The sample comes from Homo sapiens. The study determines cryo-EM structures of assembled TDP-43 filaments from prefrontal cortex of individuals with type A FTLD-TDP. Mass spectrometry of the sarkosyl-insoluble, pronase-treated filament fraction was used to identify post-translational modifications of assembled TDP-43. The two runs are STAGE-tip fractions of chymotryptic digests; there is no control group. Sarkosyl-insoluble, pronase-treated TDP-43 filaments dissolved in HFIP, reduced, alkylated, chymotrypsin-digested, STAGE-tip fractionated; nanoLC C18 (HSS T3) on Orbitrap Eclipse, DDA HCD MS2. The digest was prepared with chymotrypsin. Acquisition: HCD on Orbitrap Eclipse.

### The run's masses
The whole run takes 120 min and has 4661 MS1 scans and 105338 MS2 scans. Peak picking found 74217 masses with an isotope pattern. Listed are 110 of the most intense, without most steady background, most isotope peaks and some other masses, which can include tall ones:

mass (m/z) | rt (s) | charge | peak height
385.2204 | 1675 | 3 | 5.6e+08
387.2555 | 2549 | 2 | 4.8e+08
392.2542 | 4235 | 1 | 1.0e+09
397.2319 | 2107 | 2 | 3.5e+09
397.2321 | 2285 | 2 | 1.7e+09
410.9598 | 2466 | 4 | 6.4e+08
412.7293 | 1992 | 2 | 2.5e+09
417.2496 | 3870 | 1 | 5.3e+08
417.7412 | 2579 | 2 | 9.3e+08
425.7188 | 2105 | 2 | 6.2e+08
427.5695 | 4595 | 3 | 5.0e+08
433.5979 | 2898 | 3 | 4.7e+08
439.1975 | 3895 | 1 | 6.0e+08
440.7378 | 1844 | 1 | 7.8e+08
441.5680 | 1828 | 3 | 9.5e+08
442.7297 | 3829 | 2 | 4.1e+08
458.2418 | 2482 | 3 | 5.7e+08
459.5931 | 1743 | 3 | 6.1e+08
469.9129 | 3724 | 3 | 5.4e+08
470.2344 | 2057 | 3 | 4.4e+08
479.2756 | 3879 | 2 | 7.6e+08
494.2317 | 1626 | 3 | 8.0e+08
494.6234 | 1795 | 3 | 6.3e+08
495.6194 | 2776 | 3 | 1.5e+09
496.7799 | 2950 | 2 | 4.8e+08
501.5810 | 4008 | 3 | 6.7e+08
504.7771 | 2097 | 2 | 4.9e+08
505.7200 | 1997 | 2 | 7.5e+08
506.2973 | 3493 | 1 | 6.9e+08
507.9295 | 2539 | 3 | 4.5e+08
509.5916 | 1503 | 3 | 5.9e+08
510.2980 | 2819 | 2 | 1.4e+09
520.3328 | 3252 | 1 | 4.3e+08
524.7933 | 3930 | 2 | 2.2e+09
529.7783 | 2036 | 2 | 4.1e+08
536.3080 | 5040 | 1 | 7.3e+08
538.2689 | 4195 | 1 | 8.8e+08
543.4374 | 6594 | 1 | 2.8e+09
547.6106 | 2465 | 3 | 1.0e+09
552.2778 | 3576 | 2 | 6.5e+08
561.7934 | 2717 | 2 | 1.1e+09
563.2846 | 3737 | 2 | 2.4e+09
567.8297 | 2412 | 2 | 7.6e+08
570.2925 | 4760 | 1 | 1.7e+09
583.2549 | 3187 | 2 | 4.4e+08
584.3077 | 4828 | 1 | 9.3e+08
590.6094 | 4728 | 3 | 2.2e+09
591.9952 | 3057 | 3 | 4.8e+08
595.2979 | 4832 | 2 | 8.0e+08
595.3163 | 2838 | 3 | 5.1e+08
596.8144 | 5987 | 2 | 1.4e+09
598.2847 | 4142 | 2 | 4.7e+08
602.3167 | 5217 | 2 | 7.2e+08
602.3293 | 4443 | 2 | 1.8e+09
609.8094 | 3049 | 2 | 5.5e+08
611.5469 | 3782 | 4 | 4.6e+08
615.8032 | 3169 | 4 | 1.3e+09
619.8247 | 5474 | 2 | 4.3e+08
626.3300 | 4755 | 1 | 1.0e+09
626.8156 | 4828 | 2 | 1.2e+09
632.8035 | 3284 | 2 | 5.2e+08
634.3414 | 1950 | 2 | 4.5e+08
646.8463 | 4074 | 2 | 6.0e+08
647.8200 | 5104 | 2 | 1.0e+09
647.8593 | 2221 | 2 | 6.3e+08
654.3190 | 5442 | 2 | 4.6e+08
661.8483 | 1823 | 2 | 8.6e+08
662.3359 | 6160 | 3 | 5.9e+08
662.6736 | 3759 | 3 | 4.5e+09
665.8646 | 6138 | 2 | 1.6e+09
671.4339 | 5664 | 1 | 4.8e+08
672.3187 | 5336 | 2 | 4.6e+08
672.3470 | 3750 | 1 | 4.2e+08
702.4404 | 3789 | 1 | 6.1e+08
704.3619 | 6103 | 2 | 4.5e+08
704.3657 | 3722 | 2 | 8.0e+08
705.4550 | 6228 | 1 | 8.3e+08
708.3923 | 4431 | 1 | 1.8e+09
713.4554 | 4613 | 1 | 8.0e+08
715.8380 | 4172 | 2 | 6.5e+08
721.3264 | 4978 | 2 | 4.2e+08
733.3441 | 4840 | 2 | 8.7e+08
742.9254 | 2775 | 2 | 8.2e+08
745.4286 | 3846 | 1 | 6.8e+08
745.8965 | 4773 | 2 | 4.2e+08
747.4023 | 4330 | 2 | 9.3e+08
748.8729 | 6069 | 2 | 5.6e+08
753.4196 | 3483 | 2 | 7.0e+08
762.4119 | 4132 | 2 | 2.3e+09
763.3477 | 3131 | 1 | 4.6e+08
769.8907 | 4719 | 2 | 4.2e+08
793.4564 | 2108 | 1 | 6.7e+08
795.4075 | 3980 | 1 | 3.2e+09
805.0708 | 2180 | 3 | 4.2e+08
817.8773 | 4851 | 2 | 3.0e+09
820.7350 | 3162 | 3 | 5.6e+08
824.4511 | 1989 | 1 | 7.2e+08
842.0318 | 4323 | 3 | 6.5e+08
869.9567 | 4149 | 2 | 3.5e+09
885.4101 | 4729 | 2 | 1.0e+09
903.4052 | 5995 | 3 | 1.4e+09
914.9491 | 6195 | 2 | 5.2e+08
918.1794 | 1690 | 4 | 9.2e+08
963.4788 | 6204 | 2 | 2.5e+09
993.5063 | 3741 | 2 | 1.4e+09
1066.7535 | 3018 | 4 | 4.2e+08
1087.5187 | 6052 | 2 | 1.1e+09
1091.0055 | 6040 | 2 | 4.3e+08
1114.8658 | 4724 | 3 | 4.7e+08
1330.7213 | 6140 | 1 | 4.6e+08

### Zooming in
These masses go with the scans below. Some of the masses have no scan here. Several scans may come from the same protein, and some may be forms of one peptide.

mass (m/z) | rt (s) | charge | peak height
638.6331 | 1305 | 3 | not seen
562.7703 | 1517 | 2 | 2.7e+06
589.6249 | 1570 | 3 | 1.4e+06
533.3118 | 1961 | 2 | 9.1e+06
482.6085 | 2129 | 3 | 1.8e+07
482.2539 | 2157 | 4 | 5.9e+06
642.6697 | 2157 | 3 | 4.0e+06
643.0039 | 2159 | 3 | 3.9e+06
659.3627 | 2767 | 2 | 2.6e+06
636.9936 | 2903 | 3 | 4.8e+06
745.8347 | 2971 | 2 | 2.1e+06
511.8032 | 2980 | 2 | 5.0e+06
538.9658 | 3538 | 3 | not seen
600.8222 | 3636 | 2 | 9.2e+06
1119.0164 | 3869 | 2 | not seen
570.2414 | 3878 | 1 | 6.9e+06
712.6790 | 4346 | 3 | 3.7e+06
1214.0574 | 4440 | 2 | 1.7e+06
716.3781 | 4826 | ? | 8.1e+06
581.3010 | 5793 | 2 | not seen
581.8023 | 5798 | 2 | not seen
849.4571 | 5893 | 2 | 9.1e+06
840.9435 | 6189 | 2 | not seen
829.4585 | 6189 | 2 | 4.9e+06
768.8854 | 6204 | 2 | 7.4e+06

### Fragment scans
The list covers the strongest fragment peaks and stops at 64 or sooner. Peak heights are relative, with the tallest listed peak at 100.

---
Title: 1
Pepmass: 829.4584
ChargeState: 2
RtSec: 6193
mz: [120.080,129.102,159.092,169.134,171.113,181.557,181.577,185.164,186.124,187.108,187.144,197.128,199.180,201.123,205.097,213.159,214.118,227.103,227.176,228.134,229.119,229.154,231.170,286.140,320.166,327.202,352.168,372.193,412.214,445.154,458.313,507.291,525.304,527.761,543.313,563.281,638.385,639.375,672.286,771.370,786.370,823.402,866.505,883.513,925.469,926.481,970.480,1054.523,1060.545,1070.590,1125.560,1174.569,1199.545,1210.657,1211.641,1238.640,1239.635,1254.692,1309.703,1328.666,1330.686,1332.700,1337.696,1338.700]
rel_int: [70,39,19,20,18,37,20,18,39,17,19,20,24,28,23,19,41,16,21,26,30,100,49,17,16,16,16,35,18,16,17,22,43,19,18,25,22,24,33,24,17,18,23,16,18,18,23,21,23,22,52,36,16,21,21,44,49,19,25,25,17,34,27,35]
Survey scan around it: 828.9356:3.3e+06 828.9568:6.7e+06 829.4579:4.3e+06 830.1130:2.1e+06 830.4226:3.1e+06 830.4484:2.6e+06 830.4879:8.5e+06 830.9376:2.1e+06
Annotated peaks: 231.170 is y2 +VL, 227.176 is b2 +LL, 543.313 is b5 +NTT, 883.513 is b9, 213.159 is y2-H2O, 525.304 is b5-H2O, 638.385 is b6-H2O, 639.375 is b6-NH3, 866.505 is b9-NH3, 199.180 is a2
Interpretation: LLNTTIAGVEEADVVL picked at isotope +1 [probable]

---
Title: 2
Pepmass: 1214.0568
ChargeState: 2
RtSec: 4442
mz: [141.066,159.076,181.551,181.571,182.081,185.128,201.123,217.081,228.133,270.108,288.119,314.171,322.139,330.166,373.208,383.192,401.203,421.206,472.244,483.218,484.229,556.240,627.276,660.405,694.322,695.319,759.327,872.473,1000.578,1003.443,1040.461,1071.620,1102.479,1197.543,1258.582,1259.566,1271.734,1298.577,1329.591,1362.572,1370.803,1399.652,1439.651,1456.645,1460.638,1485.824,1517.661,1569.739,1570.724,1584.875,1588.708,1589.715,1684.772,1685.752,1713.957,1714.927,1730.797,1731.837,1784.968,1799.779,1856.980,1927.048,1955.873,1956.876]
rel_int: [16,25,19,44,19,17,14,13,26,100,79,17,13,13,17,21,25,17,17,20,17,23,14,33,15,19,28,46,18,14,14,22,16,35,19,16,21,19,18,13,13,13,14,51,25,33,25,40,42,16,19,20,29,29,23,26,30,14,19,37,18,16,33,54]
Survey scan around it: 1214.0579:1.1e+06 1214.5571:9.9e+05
Annotated peaks: 182.081 is y1 +Y, 1197.543 is y11, 1298.577 is y12 +T, 1399.652 is y13 +T, 1456.645 is y14 +G, 1569.739 is y15 +L, 1684.772 is y16 +D, 1799.779 is y17 +D, 1955.873 is y19 +GV, 159.076 is b2 +AS, 288.119 is b3 +E, 401.203 is b4 +I, 472.244 is b5 +A, 322.139 is y3-H2O, 421.206 is y4-H2O, 1439.651 is y14-NH3, 141.066 is b2-H2O, 270.108 is b3-H2O, 383.192 is b4-H2O, 373.208 is a4, 228.133 is internal-AGV, 314.171 is internal-EIA, 330.166 is internal-SEI, 1956.876 is y19 13C
Interpretation: ASEIAGVDDLGTTGRGNDMQVGTY [confident]

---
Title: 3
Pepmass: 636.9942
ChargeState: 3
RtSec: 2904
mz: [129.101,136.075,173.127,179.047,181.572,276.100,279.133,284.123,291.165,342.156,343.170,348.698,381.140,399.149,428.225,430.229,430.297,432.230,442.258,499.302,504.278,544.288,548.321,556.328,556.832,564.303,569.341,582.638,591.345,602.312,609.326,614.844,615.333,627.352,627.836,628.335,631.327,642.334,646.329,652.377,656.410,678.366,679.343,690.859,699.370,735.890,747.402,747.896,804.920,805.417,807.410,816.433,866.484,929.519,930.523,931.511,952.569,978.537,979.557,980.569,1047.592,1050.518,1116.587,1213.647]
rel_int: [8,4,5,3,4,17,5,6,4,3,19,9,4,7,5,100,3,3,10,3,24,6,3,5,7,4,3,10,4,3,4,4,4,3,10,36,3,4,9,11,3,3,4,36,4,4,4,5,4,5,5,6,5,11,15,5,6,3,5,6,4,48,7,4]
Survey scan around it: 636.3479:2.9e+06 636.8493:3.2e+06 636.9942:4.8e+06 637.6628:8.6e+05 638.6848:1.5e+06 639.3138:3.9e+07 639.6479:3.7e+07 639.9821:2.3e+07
Annotated peaks: 279.133 is y2 +PY, 646.329 is y5 +PRN, 430.229 is y7^2 +GR, 615.333 is y10^2 +RVD, 699.370 is y12^2 +PA, 284.123 is b3 +[Gln->pyro-Glu]-QAT, 399.149 is b4 +D, 1050.518 is b10, 642.334 is y11-NH3^2, 690.859 is y12-NH3^2, 747.402 is y13-NH3^2, 804.920 is y14-NH3^2, 381.140 is b4-H2O, 807.410 is b15-NH3^2, 428.225 is internal-RVDG, 136.075 is Y immonium, 805.417 is y14-NH3^2 13C
Interpretation: [Gln->pyro-Glu]-QATDLPARVDGRPRNPY [probable]

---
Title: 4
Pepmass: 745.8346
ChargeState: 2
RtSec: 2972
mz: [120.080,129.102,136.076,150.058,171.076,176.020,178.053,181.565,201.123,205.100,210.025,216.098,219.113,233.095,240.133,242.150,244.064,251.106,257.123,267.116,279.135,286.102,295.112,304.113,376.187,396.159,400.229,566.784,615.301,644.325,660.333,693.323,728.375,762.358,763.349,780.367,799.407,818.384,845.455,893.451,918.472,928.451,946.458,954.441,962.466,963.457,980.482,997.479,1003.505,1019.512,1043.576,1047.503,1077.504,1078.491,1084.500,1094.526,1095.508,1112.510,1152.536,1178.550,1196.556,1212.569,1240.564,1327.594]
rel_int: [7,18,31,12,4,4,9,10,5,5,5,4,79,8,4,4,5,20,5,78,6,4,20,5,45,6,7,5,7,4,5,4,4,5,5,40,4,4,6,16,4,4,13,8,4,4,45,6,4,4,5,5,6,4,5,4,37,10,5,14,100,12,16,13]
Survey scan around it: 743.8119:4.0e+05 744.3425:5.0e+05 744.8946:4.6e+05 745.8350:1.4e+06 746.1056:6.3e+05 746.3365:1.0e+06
Annotated peaks: 150.058 is y1 +M, 251.106 is y2 +T, 780.367 is y7, 893.451 is y8 +I, 980.482 is y9 +S, 1095.508 is y10 +D, 1196.556 is y11 +T, 1327.594 is y12 +M, 295.112 is b2 +YM, 396.159 is b3 +T, 954.441 is b8, 1112.510 is b10 +AS, 1240.564 is b11 +Q, 233.095 is y2-H2O, 762.358 is y7-H2O, 962.466 is y9-H2O, 963.457 is y9-NH3, 1077.504 is y10-H2O, 1078.491 is y10-NH3, 1178.550 is y11-H2O, 267.116 is a2, 1212.569 is a11, 201.123 is internal-SI, 216.098 is internal-SQ, 286.102 is internal-TDS-H2O, 304.113 is internal-TDS, 136.076 is Y immonium
Interpretation: YMTDSISRASQTM [confident]

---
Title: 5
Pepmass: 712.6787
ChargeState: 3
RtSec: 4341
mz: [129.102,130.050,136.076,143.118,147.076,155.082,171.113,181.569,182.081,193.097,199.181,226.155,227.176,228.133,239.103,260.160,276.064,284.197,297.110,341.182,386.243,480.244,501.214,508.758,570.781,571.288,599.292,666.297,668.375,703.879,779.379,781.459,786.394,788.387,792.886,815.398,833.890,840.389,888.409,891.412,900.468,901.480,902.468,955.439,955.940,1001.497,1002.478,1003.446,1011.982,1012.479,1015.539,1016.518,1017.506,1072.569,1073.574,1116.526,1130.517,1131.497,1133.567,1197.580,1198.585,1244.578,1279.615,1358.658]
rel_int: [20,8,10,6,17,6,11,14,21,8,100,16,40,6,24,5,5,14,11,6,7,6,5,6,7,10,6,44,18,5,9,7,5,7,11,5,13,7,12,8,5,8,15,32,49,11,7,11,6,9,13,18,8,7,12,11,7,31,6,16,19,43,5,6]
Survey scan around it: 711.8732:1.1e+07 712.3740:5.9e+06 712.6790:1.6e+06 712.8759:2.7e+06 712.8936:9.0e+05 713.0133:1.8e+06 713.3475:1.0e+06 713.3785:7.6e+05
Annotated peaks: 666.297 is y5, 779.379 is y6 +L, 1279.615 is y10, 833.890 is y14^2, 891.412 is y15^2 +D, 955.439 is y17^2 +GA, 1011.982 is y18^2 +L, 227.176 is b2 +LL, 284.197 is b3 +G, 1003.446 is y18-NH3^2, 199.181 is a2, 341.182 is internal-PKD, 501.214 is internal-PKDC[Carbamidomethyl], 955.940 is y17^2 13C, 1012.479 is y18^2 13C
Interpretation: LLGADGGC[Carbamidomethyl]ITRQDLPKDC[Carbamidomethyl]F [probable]

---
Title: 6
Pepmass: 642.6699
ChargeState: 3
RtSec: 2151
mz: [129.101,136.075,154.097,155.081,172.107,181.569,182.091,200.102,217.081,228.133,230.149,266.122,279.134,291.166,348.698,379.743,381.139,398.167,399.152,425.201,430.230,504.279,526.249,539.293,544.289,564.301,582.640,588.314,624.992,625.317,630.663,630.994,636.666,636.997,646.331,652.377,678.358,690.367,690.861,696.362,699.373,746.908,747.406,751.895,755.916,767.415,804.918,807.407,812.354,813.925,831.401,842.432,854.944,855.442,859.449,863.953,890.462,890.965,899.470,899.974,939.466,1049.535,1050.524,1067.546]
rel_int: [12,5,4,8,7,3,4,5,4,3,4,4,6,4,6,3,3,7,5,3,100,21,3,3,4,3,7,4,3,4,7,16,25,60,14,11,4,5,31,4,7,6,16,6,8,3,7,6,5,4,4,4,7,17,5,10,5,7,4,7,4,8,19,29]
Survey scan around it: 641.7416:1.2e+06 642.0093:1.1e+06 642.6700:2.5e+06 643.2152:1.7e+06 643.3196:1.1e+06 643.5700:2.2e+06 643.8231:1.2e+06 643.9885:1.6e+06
Compared with scan 3, this peptide measures about 17.03 Da heavier. The peaks in common include scan 3's y2, y5, y7^2 and y12^2. Shifted by that mass: scan 3's b10 to 1067.546.
Annotated peaks: 279.134 is y2 +PY, 646.331 is y5 +PRN, 859.449 is y7 +GR, 430.230 is y7^2, 699.373 is y12^2, 755.916 is y13^2 +L, 863.953 is y15^2 +TD, 899.470 is y16^2 +A, 200.102 is b2 +QA, 1067.546 is b10, 767.415 is b14^2, 842.432 is y7-NH3, 690.367 is y12-H2O^2, 690.861 is y12-NH3^2, 746.908 is y13-H2O^2, 747.406 is y13-NH3^2, 804.918 is y14-NH3^2, 854.944 is y15-H2O^2, 855.442 is y15-NH3^2, 890.462 is y16-H2O^2, 890.965 is y16-NH3^2, 182.091 is b2-H2O, 398.167 is b4-H2O, 399.152 is b4-NH3, 1049.535 is b10-H2O, 1050.524 is b10-NH3, 172.107 is a2, 636.666 is parent-H2O^3, 636.997 is parent-NH3^3, 217.081 is internal-TD, 539.293 is internal-PARVD, 136.075 is Y immonium, 899.974 is y16^2 13C
Interpretation: QATDLPARVDGRPRNPY [confident]

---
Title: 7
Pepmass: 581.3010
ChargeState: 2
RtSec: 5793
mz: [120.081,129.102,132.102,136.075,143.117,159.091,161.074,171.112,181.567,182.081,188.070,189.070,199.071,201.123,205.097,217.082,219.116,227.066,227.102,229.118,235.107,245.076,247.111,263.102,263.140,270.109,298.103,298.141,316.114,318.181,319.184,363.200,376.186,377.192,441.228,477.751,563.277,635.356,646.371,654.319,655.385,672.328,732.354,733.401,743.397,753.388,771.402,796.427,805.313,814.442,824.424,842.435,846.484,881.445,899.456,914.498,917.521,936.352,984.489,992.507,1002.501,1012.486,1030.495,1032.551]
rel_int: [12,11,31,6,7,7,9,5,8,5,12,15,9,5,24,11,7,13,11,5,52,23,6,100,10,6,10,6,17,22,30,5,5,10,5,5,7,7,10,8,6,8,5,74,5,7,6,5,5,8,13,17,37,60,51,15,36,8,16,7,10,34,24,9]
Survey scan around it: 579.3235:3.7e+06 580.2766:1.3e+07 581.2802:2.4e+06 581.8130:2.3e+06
Annotated peaks: 132.102 is y1 +L, 263.140 is y2 +M, 646.371 is y6, 733.401 is y7 +S, 846.484 is y8 +L, 917.521 is y9 +A, 1032.551 is y10 +D, 245.076 is b2 +ED, 316.114 is b3 +A, 672.328 is b6 +LSR, 771.402 is b7 +V, 842.435 is b8 +A, 899.456 is b9 +G, 1030.495 is b10 +M, 227.066 is b2-H2O, 298.103 is b3-H2O, 654.319 is b6-H2O, 753.388 is b7-H2O, 824.424 is b8-H2O, 881.445 is b9-H2O, 441.228 is b9-H2O^2, 1012.486 is b10-H2O, 217.082 is a2, 814.442 is a8, 1002.501 is a10, 143.117 is internal-VA-CO, 161.074 is internal-GM-CO, 171.112 is internal-VA, 189.070 is internal-GM, 201.123 is internal-LS
Interpretation: EDALSRVAGML [confident]

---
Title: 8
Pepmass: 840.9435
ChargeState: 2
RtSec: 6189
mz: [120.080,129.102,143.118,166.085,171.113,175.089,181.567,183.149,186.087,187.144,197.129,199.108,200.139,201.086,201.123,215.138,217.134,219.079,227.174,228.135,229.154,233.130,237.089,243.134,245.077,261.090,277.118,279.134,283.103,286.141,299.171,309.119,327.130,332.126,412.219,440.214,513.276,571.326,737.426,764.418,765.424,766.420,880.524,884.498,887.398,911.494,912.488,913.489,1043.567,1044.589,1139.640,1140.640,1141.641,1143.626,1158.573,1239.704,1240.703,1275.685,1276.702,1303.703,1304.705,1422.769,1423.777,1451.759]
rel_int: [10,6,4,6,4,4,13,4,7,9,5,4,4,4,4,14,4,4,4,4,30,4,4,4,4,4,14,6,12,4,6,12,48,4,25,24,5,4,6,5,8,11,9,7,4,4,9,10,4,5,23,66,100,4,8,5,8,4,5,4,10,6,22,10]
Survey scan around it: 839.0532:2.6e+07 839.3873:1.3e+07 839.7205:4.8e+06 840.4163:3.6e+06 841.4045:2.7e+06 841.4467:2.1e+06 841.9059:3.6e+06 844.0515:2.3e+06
Annotated peaks: 766.420 is b8
Interpretation: [Gln->pyro-Glu]-QGKDVAAIAGGLVDAEAL [possible]

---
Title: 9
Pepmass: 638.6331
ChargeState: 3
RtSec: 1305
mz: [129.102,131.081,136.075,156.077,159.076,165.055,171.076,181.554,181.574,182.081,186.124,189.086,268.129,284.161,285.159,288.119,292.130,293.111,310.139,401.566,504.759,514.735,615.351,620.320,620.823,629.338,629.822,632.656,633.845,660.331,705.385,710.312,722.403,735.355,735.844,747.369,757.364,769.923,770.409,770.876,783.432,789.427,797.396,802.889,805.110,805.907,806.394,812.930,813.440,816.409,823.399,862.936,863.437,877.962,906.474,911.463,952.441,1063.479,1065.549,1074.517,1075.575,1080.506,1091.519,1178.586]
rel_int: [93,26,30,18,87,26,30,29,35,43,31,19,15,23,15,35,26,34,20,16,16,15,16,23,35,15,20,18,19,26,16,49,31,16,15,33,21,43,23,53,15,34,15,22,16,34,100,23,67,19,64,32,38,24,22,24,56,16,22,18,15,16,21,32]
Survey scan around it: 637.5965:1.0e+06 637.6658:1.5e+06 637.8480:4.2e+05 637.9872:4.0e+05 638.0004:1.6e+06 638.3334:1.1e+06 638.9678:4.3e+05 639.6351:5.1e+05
Annotated peaks: 182.081 is y1 +Y, 310.139 is y2 +Q, 710.312 is y5 +DRE, 823.399 is y6 +L, 952.441 is y7 +E, 1080.506 is y8 +Q, 660.331 is b7, 747.369 is b8 +S, 802.889 is b15^2, 292.130 is y2-H2O, 293.111 is y2-NH3, 1063.479 is y8-NH3, 136.075 is Y immonium
Interpretation: KQTTGSGSSQELDREQY [confident]

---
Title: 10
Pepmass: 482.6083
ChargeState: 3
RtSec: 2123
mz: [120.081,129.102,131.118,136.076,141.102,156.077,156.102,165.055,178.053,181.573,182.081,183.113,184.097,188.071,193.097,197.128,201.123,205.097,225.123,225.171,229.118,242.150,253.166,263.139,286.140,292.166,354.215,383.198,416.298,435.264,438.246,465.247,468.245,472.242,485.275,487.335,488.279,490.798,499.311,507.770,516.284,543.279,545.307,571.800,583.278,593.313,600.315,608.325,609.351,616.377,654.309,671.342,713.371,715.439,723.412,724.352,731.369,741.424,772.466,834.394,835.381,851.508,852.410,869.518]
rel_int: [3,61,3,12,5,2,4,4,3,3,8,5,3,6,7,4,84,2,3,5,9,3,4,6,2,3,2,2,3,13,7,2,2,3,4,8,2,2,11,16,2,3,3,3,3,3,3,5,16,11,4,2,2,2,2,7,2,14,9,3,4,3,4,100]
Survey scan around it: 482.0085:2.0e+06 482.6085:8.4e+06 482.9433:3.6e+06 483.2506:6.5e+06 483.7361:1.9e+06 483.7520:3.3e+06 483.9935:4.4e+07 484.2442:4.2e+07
Annotated peaks: 416.298 is y3 +IRK, 487.335 is y4 +A, 616.377 is y5 +E, 715.439 is y6 +V, 772.466 is y7 +G, 869.518 is y8 +P, 435.264 is y8^2, 499.311 is y9^2 +K, 609.351 is y11^2 +GY, 229.118 is b2 +DL, 286.140 is b3 +G, 731.369 is b7, 129.102 is y1-H2O, 851.508 is y8-H2O, 490.798 is y9-NH3^2, 201.123 is a2, 723.412 is parent^2, 292.166 is internal-YK, 136.076 is Y immonium
Interpretation: DLGYKPGVEAIRK [confident]

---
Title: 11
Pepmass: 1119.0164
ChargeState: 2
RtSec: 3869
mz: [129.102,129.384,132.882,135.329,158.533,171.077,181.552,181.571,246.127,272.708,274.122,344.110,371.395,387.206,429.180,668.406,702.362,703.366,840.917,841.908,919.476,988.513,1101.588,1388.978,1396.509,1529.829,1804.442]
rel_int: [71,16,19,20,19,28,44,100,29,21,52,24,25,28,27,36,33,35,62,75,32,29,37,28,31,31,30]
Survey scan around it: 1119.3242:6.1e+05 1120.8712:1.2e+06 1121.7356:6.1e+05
Annotated peaks: no ion series assigned
Interpretation: no confident match

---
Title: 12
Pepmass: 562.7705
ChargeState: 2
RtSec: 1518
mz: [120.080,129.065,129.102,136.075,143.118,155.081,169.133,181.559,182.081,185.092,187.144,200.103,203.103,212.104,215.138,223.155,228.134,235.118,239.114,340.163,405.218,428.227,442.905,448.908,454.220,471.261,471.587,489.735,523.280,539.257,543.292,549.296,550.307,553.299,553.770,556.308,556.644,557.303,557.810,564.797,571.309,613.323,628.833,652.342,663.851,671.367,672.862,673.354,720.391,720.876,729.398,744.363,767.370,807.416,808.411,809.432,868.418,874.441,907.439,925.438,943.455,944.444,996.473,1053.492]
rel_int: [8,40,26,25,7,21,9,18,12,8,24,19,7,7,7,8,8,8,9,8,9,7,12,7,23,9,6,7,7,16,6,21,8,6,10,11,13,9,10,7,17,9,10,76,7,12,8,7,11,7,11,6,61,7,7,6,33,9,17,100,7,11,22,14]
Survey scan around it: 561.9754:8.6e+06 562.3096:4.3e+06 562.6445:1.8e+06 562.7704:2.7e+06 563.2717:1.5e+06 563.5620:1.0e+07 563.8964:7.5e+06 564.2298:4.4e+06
Annotated peaks: 182.081 is y1 +Y, 539.257 is y4 +RSN, 652.342 is y5 +L, 767.370 is y6 +D, 868.418 is y7 +T, 925.438 is y8 +G, 996.473 is y9 +A, 1053.492 is y10 +G, 129.065 is b2 +AG, 200.103 is b3 +A, 943.455 is b10, 907.439 is y8-H2O, 454.220 is y8-H2O^2, 489.735 is y9-H2O^2, 239.114 is b4-H2O, 340.163 is b5-H2O, 553.770 is parent-H2O^2, 136.075 is Y immonium
Interpretation: AGAGTDLRSNY [confident]

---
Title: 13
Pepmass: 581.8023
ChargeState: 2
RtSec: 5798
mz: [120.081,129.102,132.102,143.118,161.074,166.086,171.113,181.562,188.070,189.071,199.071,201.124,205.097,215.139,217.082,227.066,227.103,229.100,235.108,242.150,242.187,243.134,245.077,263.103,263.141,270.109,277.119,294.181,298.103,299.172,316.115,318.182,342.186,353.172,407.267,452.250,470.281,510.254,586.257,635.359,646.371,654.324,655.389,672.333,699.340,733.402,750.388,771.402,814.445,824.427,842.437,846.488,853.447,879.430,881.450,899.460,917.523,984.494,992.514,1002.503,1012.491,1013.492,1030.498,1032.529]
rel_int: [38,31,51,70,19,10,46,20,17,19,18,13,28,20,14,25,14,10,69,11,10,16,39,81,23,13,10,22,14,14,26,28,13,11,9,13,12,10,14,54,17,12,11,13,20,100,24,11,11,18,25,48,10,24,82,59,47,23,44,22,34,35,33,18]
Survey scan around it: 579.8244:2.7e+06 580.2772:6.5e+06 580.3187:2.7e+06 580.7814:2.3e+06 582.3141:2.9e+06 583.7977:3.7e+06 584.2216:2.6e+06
Annotated peaks: 132.102 is y1 +L, 263.141 is y2 +M, 646.371 is y6, 733.402 is y7 +S, 846.488 is y8 +L, 917.523 is y9 +A, 245.077 is b2 +ED, 316.115 is b3 +A, 672.333 is b6 +LSR, 771.402 is b7 +V, 842.437 is b8 +A, 899.460 is b9 +G, 1030.498 is b10 +M, 227.066 is b2-H2O, 298.103 is b3-H2O, 654.324 is b6-H2O, 824.427 is b8-H2O, 881.450 is b9-H2O, 1012.491 is b10-H2O, 217.082 is a2, 814.445 is a8, 1002.503 is a10, 143.118 is internal-VA-CO, 161.074 is internal-GM-CO, 171.113 is internal-VA, 189.071 is internal-GM, 201.124 is internal-LS, 1013.492 is b10-H2O 13C
Interpretation: EDALSRVAGML picked at isotope +1 [confident]

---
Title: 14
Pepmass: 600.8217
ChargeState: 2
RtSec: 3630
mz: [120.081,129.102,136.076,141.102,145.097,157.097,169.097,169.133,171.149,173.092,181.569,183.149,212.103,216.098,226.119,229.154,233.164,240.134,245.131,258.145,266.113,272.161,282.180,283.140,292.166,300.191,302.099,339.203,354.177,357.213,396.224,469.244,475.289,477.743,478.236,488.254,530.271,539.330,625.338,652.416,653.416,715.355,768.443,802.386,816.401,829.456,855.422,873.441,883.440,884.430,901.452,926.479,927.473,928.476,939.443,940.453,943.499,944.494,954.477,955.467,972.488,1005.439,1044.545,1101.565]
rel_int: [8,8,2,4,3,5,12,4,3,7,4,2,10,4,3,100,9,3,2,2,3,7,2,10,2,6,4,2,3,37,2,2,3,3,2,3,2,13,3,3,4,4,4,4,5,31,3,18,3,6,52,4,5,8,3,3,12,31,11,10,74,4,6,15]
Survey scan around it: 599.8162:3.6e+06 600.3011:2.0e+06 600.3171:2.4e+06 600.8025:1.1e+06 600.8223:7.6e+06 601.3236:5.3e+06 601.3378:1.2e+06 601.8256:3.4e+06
Annotated peaks: 229.154 is y2 +PL, 300.191 is y3 +A, 829.456 is y7, 943.499 is y8 +N, 1044.545 is y9 +T, 1101.565 is y10 +G, 157.097 is b2 +VG, 258.145 is b3 +T, 469.244 is b5 +NP, 625.338 is b6 +R, 901.452 is b8 +FE, 972.488 is b9 +A, 282.180 is y3-H2O, 926.479 is y8-NH3, 240.134 is b3-H2O, 354.177 is b4-H2O, 883.440 is b8-H2O, 884.430 is b8-NH3, 954.477 is b9-H2O, 955.467 is b9-NH3, 477.743 is b9-H2O^2, 478.236 is b9-NH3^2, 129.102 is a2, 944.494 is a9, 141.102 is internal-AP-CO, 169.097 is internal-AP, 212.103 is internal-NP, 216.098 is internal-TN, 530.271 is internal-PRFE, 120.081 is F immonium
Interpretation: VGTNPRFEAPL [confident]

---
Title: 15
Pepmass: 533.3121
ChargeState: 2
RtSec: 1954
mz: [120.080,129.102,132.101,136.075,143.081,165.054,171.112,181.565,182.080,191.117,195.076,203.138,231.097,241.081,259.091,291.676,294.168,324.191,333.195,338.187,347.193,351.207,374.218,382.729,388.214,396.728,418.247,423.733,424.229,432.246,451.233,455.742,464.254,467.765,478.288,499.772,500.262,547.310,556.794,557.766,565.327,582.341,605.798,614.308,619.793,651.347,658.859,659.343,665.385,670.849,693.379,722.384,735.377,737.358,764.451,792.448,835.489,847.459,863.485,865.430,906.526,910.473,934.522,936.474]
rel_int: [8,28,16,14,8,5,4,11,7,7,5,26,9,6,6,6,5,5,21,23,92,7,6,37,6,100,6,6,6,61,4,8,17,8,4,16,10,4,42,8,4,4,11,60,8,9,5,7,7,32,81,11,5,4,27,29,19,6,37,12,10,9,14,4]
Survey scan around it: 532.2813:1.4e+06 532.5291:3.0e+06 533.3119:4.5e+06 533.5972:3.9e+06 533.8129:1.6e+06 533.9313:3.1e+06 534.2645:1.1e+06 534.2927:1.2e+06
Annotated peaks: 132.101 is y1 +L, 203.138 is y2 +A, 294.168 is b2 +HR, 478.288 is b4 +IA, 693.379 is b6 +SQ, 347.193 is b6^2, 792.448 is b7 +V, 396.728 is b7^2, 863.485 is b8 +A, 432.246 is b8^2, 934.522 is b9 +A, 467.765 is b9^2, 547.310 is b5-H2O, 338.187 is b6-H2O^2, 388.214 is b7-NH3^2, 423.733 is b8-NH3^2, 665.385 is a6, 764.451 is a7, 835.489 is a8, 906.526 is a9, 143.081 is internal-AA, 171.112 is internal-VA
Interpretation: HRIASQVAAL [confident]

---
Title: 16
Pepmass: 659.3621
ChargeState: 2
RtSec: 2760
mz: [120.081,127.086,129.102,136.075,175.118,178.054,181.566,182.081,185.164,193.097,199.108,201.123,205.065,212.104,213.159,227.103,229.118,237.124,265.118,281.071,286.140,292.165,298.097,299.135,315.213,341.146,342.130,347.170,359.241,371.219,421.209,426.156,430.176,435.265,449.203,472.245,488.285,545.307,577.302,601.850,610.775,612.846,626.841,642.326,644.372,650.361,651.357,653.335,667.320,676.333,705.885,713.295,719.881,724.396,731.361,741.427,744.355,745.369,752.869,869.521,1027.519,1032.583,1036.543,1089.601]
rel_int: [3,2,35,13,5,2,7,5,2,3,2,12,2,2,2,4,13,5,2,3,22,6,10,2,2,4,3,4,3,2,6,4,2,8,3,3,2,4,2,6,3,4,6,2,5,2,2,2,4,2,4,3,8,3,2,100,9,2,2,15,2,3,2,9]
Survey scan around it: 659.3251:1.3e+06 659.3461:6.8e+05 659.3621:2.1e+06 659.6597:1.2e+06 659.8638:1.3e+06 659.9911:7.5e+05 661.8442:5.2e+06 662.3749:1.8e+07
Against scan 10, the neutral mass is about 128.09 Da lighter. Recurring here: that scan's b2 and b3. Moved by the same mass, divided by the ion's charge: scan 10's y4 to 359.241 (y3 here), y5 to 488.285 (y4 here), y7 to 644.372 (y6 here), y8 to 741.427 (y7 here), y8^2 to 371.219 (y7^2 here).
Annotated peaks: 175.118 is y1 +R, 359.241 is y3 +AI, 488.285 is y4 +E, 644.372 is y6 +GV, 741.427 is y7 +P, 371.219 is y7^2, 869.521 is y8 +K, 435.265 is y8^2, 1032.583 is y9 +Y, 1089.601 is y10 +G, 545.307 is y10^2, 601.850 is y11^2 +L, 229.118 is b2 +DL, 286.140 is b3 +G, 449.203 is b4 +Y, 577.302 is b5 +K, 724.396 is y7-NH3, 201.123 is a2, 421.209 is a4, 650.361 is parent-H2O^2, 292.165 is internal-YK, 136.075 is Y immonium
Interpretation: DLGYKPGVEAIR [confident]

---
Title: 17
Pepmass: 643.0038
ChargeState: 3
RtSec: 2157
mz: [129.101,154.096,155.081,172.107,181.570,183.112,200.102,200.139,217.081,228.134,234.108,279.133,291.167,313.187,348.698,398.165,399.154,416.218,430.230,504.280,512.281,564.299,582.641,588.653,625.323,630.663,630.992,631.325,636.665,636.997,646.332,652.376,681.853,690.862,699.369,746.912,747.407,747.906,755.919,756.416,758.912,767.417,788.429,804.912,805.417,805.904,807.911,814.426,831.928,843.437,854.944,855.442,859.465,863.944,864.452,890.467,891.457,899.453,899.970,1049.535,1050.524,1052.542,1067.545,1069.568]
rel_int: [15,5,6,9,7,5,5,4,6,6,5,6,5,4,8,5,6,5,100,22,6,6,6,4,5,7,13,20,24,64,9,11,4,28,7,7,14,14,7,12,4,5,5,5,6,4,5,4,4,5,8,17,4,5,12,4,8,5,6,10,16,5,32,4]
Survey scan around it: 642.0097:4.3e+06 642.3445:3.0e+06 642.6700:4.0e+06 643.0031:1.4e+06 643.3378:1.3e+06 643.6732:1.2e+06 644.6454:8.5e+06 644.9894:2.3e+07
Annotated peaks: 279.133 is y2 +PY, 646.332 is y5 +PRN, 859.465 is y7 +GR, 430.230 is y7^2, 699.369 is y12^2, 755.919 is y13^2 +L, 863.944 is y15^2 +TD, 899.453 is y16^2 +A, 200.102 is b2 +QA, 1067.545 is b10, 767.417 is b14^2, 690.862 is y12-NH3^2, 746.912 is y13-H2O^2, 747.407 is y13-NH3^2, 804.912 is y14-NH3^2, 854.944 is y15-H2O^2, 855.442 is y15-NH3^2, 890.467 is y16-H2O^2, 398.165 is b4-H2O, 399.154 is b4-NH3, 1049.535 is b10-H2O, 1050.524 is b10-NH3, 758.912 is b14-NH3^2, 864.452 is b16-NH3^2, 172.107 is a2, 636.665 is parent-H2O^3, 636.997 is parent-NH3^3, 217.081 is internal-TD, 747.906 is y13-NH3^2 13C, 756.416 is y13^2 13C, 805.417 is y14-NH3^2 13C
Interpretation: QATDLPARVDGRPRNPY picked at isotope +1 [confident]

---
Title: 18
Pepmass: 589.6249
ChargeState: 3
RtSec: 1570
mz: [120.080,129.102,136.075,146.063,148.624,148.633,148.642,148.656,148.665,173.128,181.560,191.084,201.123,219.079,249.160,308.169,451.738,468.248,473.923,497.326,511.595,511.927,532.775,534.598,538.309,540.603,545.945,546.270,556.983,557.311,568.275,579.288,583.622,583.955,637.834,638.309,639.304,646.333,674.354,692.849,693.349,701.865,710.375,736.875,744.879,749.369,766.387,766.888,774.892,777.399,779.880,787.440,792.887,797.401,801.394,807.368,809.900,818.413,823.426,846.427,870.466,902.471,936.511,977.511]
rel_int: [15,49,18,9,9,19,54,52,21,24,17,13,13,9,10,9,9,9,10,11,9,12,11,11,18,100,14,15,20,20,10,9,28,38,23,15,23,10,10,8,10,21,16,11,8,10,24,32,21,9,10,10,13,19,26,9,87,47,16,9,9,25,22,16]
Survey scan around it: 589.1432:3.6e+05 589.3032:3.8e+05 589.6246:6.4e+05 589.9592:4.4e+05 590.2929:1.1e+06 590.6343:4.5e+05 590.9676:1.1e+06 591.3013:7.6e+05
Annotated peaks: 538.309 is y9^2, 710.375 is y12^2 +QSE, 473.923 is y12^3, 774.892 is y13^2 +E, 818.413 is y14^2 +S, 545.945 is y14^3, 219.079 is b2 +MS, 801.394 is b14^2, 637.834 is y11-NH3^2, 701.865 is y12-NH3^2, 766.387 is y13-NH3^2, 809.900 is y14-NH3^2, 749.369 is b13-NH3^2, 792.887 is b14-NH3^2, 191.084 is a2, 583.622 is parent-H2O^3, 120.080 is F immonium, 583.955 is parent-H2O^3 13C, 766.888 is y13-NH3^2 13C
Interpretation: MSEQSERPRGRISSF [probable]

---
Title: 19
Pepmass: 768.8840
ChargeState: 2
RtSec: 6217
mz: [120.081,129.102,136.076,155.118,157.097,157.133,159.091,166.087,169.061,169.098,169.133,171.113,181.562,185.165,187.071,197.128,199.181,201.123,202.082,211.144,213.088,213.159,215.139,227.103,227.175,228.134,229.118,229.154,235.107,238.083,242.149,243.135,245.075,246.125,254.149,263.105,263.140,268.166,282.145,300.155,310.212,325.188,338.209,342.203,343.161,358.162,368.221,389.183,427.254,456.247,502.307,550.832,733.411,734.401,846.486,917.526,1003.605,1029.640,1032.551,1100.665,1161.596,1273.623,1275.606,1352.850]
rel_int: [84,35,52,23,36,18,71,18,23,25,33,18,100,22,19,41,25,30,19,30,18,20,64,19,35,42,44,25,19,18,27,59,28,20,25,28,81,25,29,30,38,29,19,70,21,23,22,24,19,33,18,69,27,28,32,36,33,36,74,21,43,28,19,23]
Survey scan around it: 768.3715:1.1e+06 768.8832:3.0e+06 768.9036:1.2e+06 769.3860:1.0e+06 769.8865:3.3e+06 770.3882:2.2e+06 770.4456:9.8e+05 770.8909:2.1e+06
Annotated peaks: 263.140 is y2 +ML, 733.411 is y7, 846.486 is y8 +L, 917.526 is y9 +A, 1032.551 is y10 +D, 1161.596 is y11 +E, 1273.623 is b12, 159.091 is W immonium
Interpretation: TSWEDALSRVAGML picked at isotope +1 [probable]

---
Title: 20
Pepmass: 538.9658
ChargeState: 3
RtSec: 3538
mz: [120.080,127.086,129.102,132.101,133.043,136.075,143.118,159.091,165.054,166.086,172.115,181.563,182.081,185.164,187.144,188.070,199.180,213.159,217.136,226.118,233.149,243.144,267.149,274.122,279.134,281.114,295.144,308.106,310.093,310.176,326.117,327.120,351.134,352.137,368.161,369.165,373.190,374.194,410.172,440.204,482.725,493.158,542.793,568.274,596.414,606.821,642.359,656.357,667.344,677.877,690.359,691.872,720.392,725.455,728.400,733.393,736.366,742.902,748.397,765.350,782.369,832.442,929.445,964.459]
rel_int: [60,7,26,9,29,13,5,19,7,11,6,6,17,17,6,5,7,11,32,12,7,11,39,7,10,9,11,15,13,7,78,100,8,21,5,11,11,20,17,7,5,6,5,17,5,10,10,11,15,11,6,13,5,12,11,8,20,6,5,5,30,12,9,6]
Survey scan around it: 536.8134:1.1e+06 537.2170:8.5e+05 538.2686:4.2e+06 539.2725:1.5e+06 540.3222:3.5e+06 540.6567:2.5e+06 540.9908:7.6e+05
Annotated peaks: 132.101 is y1 +L, 233.149 is y2 +T, 542.793 is b9^2, 606.821 is b10^2 +Q, 656.357 is b11^2 +V, 691.872 is b12^2 +A, 120.080 is b2-NH3^2, 733.393 is b13-H2O^2
Interpretation: VRELEEATRQVATL [likely]
Another precursor seems to contribute: FFDVGSNKY/2 at m/z 538.76, with 182.081 is y1, 295.144 is b2, 310.176 is y2, 410.172 is b3, 568.274 is y5, 667.344 is y6, 782.369 is y7

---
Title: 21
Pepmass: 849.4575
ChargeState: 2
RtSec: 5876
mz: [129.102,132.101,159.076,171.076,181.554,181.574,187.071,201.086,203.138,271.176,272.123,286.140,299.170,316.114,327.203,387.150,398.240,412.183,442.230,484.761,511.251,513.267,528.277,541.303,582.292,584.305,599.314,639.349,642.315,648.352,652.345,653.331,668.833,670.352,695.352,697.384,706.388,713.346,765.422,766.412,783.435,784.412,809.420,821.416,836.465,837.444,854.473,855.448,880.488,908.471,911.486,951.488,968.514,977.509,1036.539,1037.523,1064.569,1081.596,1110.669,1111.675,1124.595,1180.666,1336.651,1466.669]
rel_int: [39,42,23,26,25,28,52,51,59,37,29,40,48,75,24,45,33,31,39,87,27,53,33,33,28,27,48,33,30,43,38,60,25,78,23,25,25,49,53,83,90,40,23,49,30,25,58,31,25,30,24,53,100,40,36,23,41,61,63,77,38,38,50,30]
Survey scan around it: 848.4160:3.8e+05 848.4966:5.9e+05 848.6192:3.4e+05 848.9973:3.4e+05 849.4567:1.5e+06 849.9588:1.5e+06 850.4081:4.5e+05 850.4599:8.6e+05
Annotated peaks: 132.101 is y1 +L, 203.138 is y2 +A, 528.277 is b5, 599.314 is b6 +A, 670.352 is b7 +A, 783.435 is b8 +I, 854.473 is b9 +A, 911.486 is b10 +G, 968.514 is b11 +G, 484.761 is b11^2, 1081.596 is b12 +L, 541.303 is b12^2, 1180.666 is b13 +V, 648.352 is b14^2 +D, 412.183 is b4-NH3, 511.251 is b5-NH3, 582.292 is b6-NH3, 652.345 is b7-H2O, 653.331 is b7-NH3, 765.422 is b8-H2O, 766.412 is b8-NH3, 836.465 is b9-H2O, 837.444 is b9-NH3, 951.488 is b11-NH3, 1064.569 is b12-NH3, 639.349 is b14-H2O^2, 159.076 is internal-DA-CO, 187.071 is internal-DA, 201.086 is internal-AE, 272.123 is internal-AEA, 286.140 is internal-DVA, 299.170 is internal-IAGG, 316.114 is internal-DAE, 327.203 is internal-AAIA, 387.150 is internal-DAEA
Interpretation: QGKDVAAIAGGLVDAEAL [confident]

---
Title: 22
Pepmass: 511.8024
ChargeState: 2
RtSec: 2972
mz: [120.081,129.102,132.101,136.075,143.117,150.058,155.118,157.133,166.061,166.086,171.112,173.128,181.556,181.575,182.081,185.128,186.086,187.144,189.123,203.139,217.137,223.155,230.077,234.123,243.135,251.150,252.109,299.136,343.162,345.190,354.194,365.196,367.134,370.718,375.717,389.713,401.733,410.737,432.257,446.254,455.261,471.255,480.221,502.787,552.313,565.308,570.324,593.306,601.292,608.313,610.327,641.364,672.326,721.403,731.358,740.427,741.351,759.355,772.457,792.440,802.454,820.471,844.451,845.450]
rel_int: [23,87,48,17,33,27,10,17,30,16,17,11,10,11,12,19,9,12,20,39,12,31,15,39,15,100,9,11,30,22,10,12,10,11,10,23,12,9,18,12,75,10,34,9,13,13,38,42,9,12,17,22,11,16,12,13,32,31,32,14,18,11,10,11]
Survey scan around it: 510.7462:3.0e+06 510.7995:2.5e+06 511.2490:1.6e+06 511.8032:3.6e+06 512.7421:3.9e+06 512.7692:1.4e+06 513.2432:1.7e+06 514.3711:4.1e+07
Annotated peaks: 132.101 is y1 +L, 203.139 is y2 +A, 772.457 is y7, 455.261 is y8^2 +H, 251.150 is b2 +LH, 365.196 is b3 +N, 480.221 is b4 +D, 593.306 is b5 +L, 721.403 is b6 +K, 820.471 is b7 +V, 410.737 is b7^2, 446.254 is b8^2 +A, 185.128 is y2-H2O, 802.454 is b7-H2O, 401.733 is b7-H2O^2, 223.155 is a2, 565.308 is a5, 343.162 is internal-NDL, 367.134 is internal-HND, 471.255 is internal-NDLK
Interpretation: LHNDLKVAL [confident]

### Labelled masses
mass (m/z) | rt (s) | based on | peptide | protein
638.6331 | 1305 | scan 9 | KQTTGSGSSQELDREQY | RIMS1
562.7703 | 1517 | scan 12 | AGAGTDLRSNY | NDUFS1
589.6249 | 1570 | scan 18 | MSEQSERPRGRISSF | RIMS1
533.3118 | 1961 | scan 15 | HRIASQVAAL | NDUFS1
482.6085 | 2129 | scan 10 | DLGYKPGVEAIRK | NDUFS1
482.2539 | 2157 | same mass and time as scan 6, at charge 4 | QATDLPARVDGRPRNPY | RIMS1
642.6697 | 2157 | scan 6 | QATDLPARVDGRPRNPY | RIMS1
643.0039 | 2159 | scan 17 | QATDLPARVDGRPRNPY picked at isotope +1 | RIMS1
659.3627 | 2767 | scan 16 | DLGYKPGVEAIR | NDUFS1
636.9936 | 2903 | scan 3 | [Gln->pyro-Glu]-QATDLPARVDGRPRNPY | RIMS1
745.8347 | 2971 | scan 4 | YMTDSISRASQTM | NDUFS1
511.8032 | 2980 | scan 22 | LHNDLKVAL | NDUFS1
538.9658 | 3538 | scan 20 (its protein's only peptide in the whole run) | VRELEEATRQVATL (uncertain) | WWC1, if the peptide is right (rests on one peptide)
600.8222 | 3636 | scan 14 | VGTNPRFEAPL | NDUFS1
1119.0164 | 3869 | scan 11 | unlabelled | -
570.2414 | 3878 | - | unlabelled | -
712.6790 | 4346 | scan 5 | LLGADGGC[Carbamidomethyl]ITRQDLPKDC[Carbamidomethyl]F | NDUFS1
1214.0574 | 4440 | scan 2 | ASEIAGVDDLGTTGRGNDMQVGTY | NDUFS1
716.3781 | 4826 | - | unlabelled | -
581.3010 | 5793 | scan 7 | EDALSRVAGML | NDUFS1
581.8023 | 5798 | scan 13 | EDALSRVAGML picked at isotope +1 | NDUFS1
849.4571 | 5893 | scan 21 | QGKDVAAIAGGLVDAEAL | NDUFS1
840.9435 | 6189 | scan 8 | [Gln->pyro-Glu]-QGKDVAAIAGGLVDAEAL (uncertain) | NDUFS1, if the peptide is right
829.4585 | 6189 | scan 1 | LLNTTIAGVEEADVVL picked at isotope +1 | NDUFS1
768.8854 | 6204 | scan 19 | TSWEDALSRVAGML picked at isotope +1 | NDUFS1

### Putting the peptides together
- Scans 1, 2, 4, 5, 7, 10, 12, 13, 14, 15, 16, 19, 21 and 22: 13 peptides of NADH-ubiquinone oxidoreductase 75 kDa subunit, mitochondrial (NDUFS1, P28331). These scans cover residues 186-209, 317-330, 334-351, 375-401, 403-413, 423-431, 517-539, 547-565 and 695-707 of its 727 residues. Scan 8 may belong here too.
- Scans 3, 6, 9, 17 and 18: 3 peptides of Regulating synaptic membrane exocytosis protein 1 (RIMS1, Q86UR5). These scans cover residues 765-781, 1303-1319 and 1365-1379 of its 1692 residues.